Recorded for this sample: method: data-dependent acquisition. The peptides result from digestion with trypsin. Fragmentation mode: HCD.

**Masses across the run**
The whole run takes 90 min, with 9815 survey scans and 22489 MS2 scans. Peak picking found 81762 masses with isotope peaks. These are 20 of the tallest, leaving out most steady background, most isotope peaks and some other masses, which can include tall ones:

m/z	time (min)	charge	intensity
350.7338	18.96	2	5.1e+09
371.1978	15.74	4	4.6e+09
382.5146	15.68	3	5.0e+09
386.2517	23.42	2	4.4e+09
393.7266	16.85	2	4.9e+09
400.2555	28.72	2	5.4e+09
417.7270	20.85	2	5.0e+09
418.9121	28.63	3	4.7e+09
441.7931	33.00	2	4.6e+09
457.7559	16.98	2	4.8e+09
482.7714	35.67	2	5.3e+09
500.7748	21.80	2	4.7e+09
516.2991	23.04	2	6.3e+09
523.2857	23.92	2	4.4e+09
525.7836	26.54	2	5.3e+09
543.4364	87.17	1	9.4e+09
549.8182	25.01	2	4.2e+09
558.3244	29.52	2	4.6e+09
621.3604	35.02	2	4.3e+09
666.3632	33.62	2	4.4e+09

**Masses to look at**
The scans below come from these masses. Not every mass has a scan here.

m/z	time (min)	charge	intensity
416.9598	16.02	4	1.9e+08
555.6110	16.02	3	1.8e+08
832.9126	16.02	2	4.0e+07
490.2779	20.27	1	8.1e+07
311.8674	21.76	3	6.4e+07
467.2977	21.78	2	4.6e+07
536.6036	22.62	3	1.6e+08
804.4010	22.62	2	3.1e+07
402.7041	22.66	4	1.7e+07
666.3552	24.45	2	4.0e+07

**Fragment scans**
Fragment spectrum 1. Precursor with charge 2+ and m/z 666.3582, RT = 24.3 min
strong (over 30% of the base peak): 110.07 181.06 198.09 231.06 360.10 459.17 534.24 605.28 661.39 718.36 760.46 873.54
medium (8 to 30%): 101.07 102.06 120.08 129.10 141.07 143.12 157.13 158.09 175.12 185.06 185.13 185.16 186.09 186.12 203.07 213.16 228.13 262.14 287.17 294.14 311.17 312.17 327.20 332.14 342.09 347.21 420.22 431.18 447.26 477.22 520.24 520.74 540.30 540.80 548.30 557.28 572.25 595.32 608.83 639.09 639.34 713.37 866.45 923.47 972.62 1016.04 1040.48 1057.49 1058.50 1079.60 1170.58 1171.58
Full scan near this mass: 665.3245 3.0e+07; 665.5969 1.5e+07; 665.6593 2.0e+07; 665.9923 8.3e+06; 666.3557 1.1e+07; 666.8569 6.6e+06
Fragment ions:
262.14  y2 +DK
447.26  y4 +GK
548.30  y5 +T
661.39  y6 +L
760.46  y7 +V
873.54  y8 +I
972.62  y9 +V
231.06  b2 +DD
360.10  b3 +E
459.17  b4 +V
129.10  y1-H2O
342.09  b3-H2O
203.07  a2
431.18  a4
287.17  internal TGK
102.06  Imm-E
Call: DDEVIVLTGKDK
Confidence: confident, 99%

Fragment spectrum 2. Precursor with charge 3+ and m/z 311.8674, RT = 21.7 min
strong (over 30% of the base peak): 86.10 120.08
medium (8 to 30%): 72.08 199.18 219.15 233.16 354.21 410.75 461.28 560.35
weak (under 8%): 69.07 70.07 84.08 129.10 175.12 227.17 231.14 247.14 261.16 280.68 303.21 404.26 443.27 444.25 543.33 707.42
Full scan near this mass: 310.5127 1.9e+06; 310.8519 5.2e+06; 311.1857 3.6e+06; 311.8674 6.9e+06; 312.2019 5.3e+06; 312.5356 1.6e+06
Fragment ions:
175.12  y1 +R
303.21  y2 +K
404.26  y3 +T
461.28  y4 +G
231.14  y4^2
560.35  y5 +V
280.68  y5^2
707.42  y6 +F
354.21  y6^2
410.75  y7^2 +L
227.17  b2 +IL
443.27  y4-H2O
444.25  y4-NH3
543.33  y5-NH3
199.18  a2
219.15  internal FV-CO
233.16  internal LF-CO
247.14  internal FV
261.16  internal LF
72.08  Imm-V
84.08  Imm-K-NH3
86.10  Imm-L/I
120.08  Imm-F
Call: ILFVGTKR
Confidence: confident, 99%

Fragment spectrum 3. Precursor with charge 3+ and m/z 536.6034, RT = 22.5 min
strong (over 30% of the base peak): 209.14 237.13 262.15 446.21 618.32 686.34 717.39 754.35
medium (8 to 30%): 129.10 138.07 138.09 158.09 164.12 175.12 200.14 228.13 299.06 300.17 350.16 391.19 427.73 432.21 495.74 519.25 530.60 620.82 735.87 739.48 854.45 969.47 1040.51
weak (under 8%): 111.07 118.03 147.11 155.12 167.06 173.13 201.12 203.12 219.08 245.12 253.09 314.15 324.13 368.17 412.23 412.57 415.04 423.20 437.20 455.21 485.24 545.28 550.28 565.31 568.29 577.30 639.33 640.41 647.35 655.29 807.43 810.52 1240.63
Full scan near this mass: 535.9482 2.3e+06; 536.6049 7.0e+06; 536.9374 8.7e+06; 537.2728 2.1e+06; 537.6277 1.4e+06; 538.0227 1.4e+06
Fragment ions:
175.12  y1 +R
262.15  y2 +S
391.19  y3 +E
519.25  y4 +Q
618.32  y5 +V
717.39  y6 +V
854.45  y7 +H
427.73  y7^2
969.47  y8 +D
485.24  y8^2
1040.51  y9 +A
577.30  y10^2 +I
1240.63  y11 +S
620.82  y11^2
686.34  y12^2 +M
735.87  y13^2 +V
237.13  b2 +HV
368.17  b3 +M
455.21  b4 +S
568.29  b5 +I
639.33  b6 +A
754.35  b7 +D
446.21  b8^2 +H
495.74  b9^2 +V
545.28  b10^2 +V
158.09  y1-NH3
245.12  y2-NH3
350.16  b3-H2O
437.20  b4-H2O
550.28  b5-H2O
209.14  a2
530.60  precursor-H2O^3
173.13  internal SI-CO
200.14  internal VQ-CO
201.12  internal SI
219.08  internal MS
228.13  internal VQ
253.09  internal DH
324.13  internal ADH
423.20  internal ADHV
Call: HVMSIADHVVQESR
Confidence: confident, 99%

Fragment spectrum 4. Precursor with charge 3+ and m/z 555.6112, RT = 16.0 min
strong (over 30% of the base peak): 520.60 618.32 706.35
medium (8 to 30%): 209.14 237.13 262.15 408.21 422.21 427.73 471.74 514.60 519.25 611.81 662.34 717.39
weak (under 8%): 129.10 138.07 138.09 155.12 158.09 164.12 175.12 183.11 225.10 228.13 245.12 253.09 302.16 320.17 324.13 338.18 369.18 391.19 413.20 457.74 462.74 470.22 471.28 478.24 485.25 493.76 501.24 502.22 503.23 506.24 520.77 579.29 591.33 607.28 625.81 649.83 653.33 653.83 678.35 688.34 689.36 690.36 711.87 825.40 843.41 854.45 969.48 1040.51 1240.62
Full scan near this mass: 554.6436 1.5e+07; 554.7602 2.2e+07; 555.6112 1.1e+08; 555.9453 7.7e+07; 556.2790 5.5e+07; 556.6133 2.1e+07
Compared with scan 3, the neutral mass is about 57.02 Da heavier. The peaks in common include that scan's y4, y5, y6, y7, y7^2, y8, y9 and y11.
Fragment ions:
175.12  y1 +R
262.15  y2 +S
391.19  y3 +E
519.25  y4 +Q
618.32  y5 +V
717.39  y6 +V
854.45  y7 +H
427.73  y7^2
969.48  y8 +D
1040.51  y9 +A
1240.62  y11 +SI
237.13  b2 +HV
158.09  y1-NH3
245.12  y2-NH3
501.24  y4-H2O
502.22  y4-NH3
611.81  y11-H2O^2
209.14  a2
225.10  internal DH-CO
228.13  internal VQ
253.09  internal DH
324.13  internal ADH
Call: HVM[Carbamidomethyl]SIADHVVQESR
Confidence: fairly confident, 90%

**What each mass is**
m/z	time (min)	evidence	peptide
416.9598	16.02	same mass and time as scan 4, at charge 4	HVM[Carbamidomethyl]SIADHVVQESR
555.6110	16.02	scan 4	HVM[Carbamidomethyl]SIADHVVQESR
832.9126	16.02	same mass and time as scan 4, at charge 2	HVM[Carbamidomethyl]SIADHVVQESR
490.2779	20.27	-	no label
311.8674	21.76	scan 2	ILFVGTKR
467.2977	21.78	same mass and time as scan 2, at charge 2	ILFVGTKR
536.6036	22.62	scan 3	HVMSIADHVVQESR
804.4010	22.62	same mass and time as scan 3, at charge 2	HVMSIADHVVQESR
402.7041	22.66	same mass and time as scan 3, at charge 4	HVMSIADHVVQESR
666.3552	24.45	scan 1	DDEVIVLTGKDK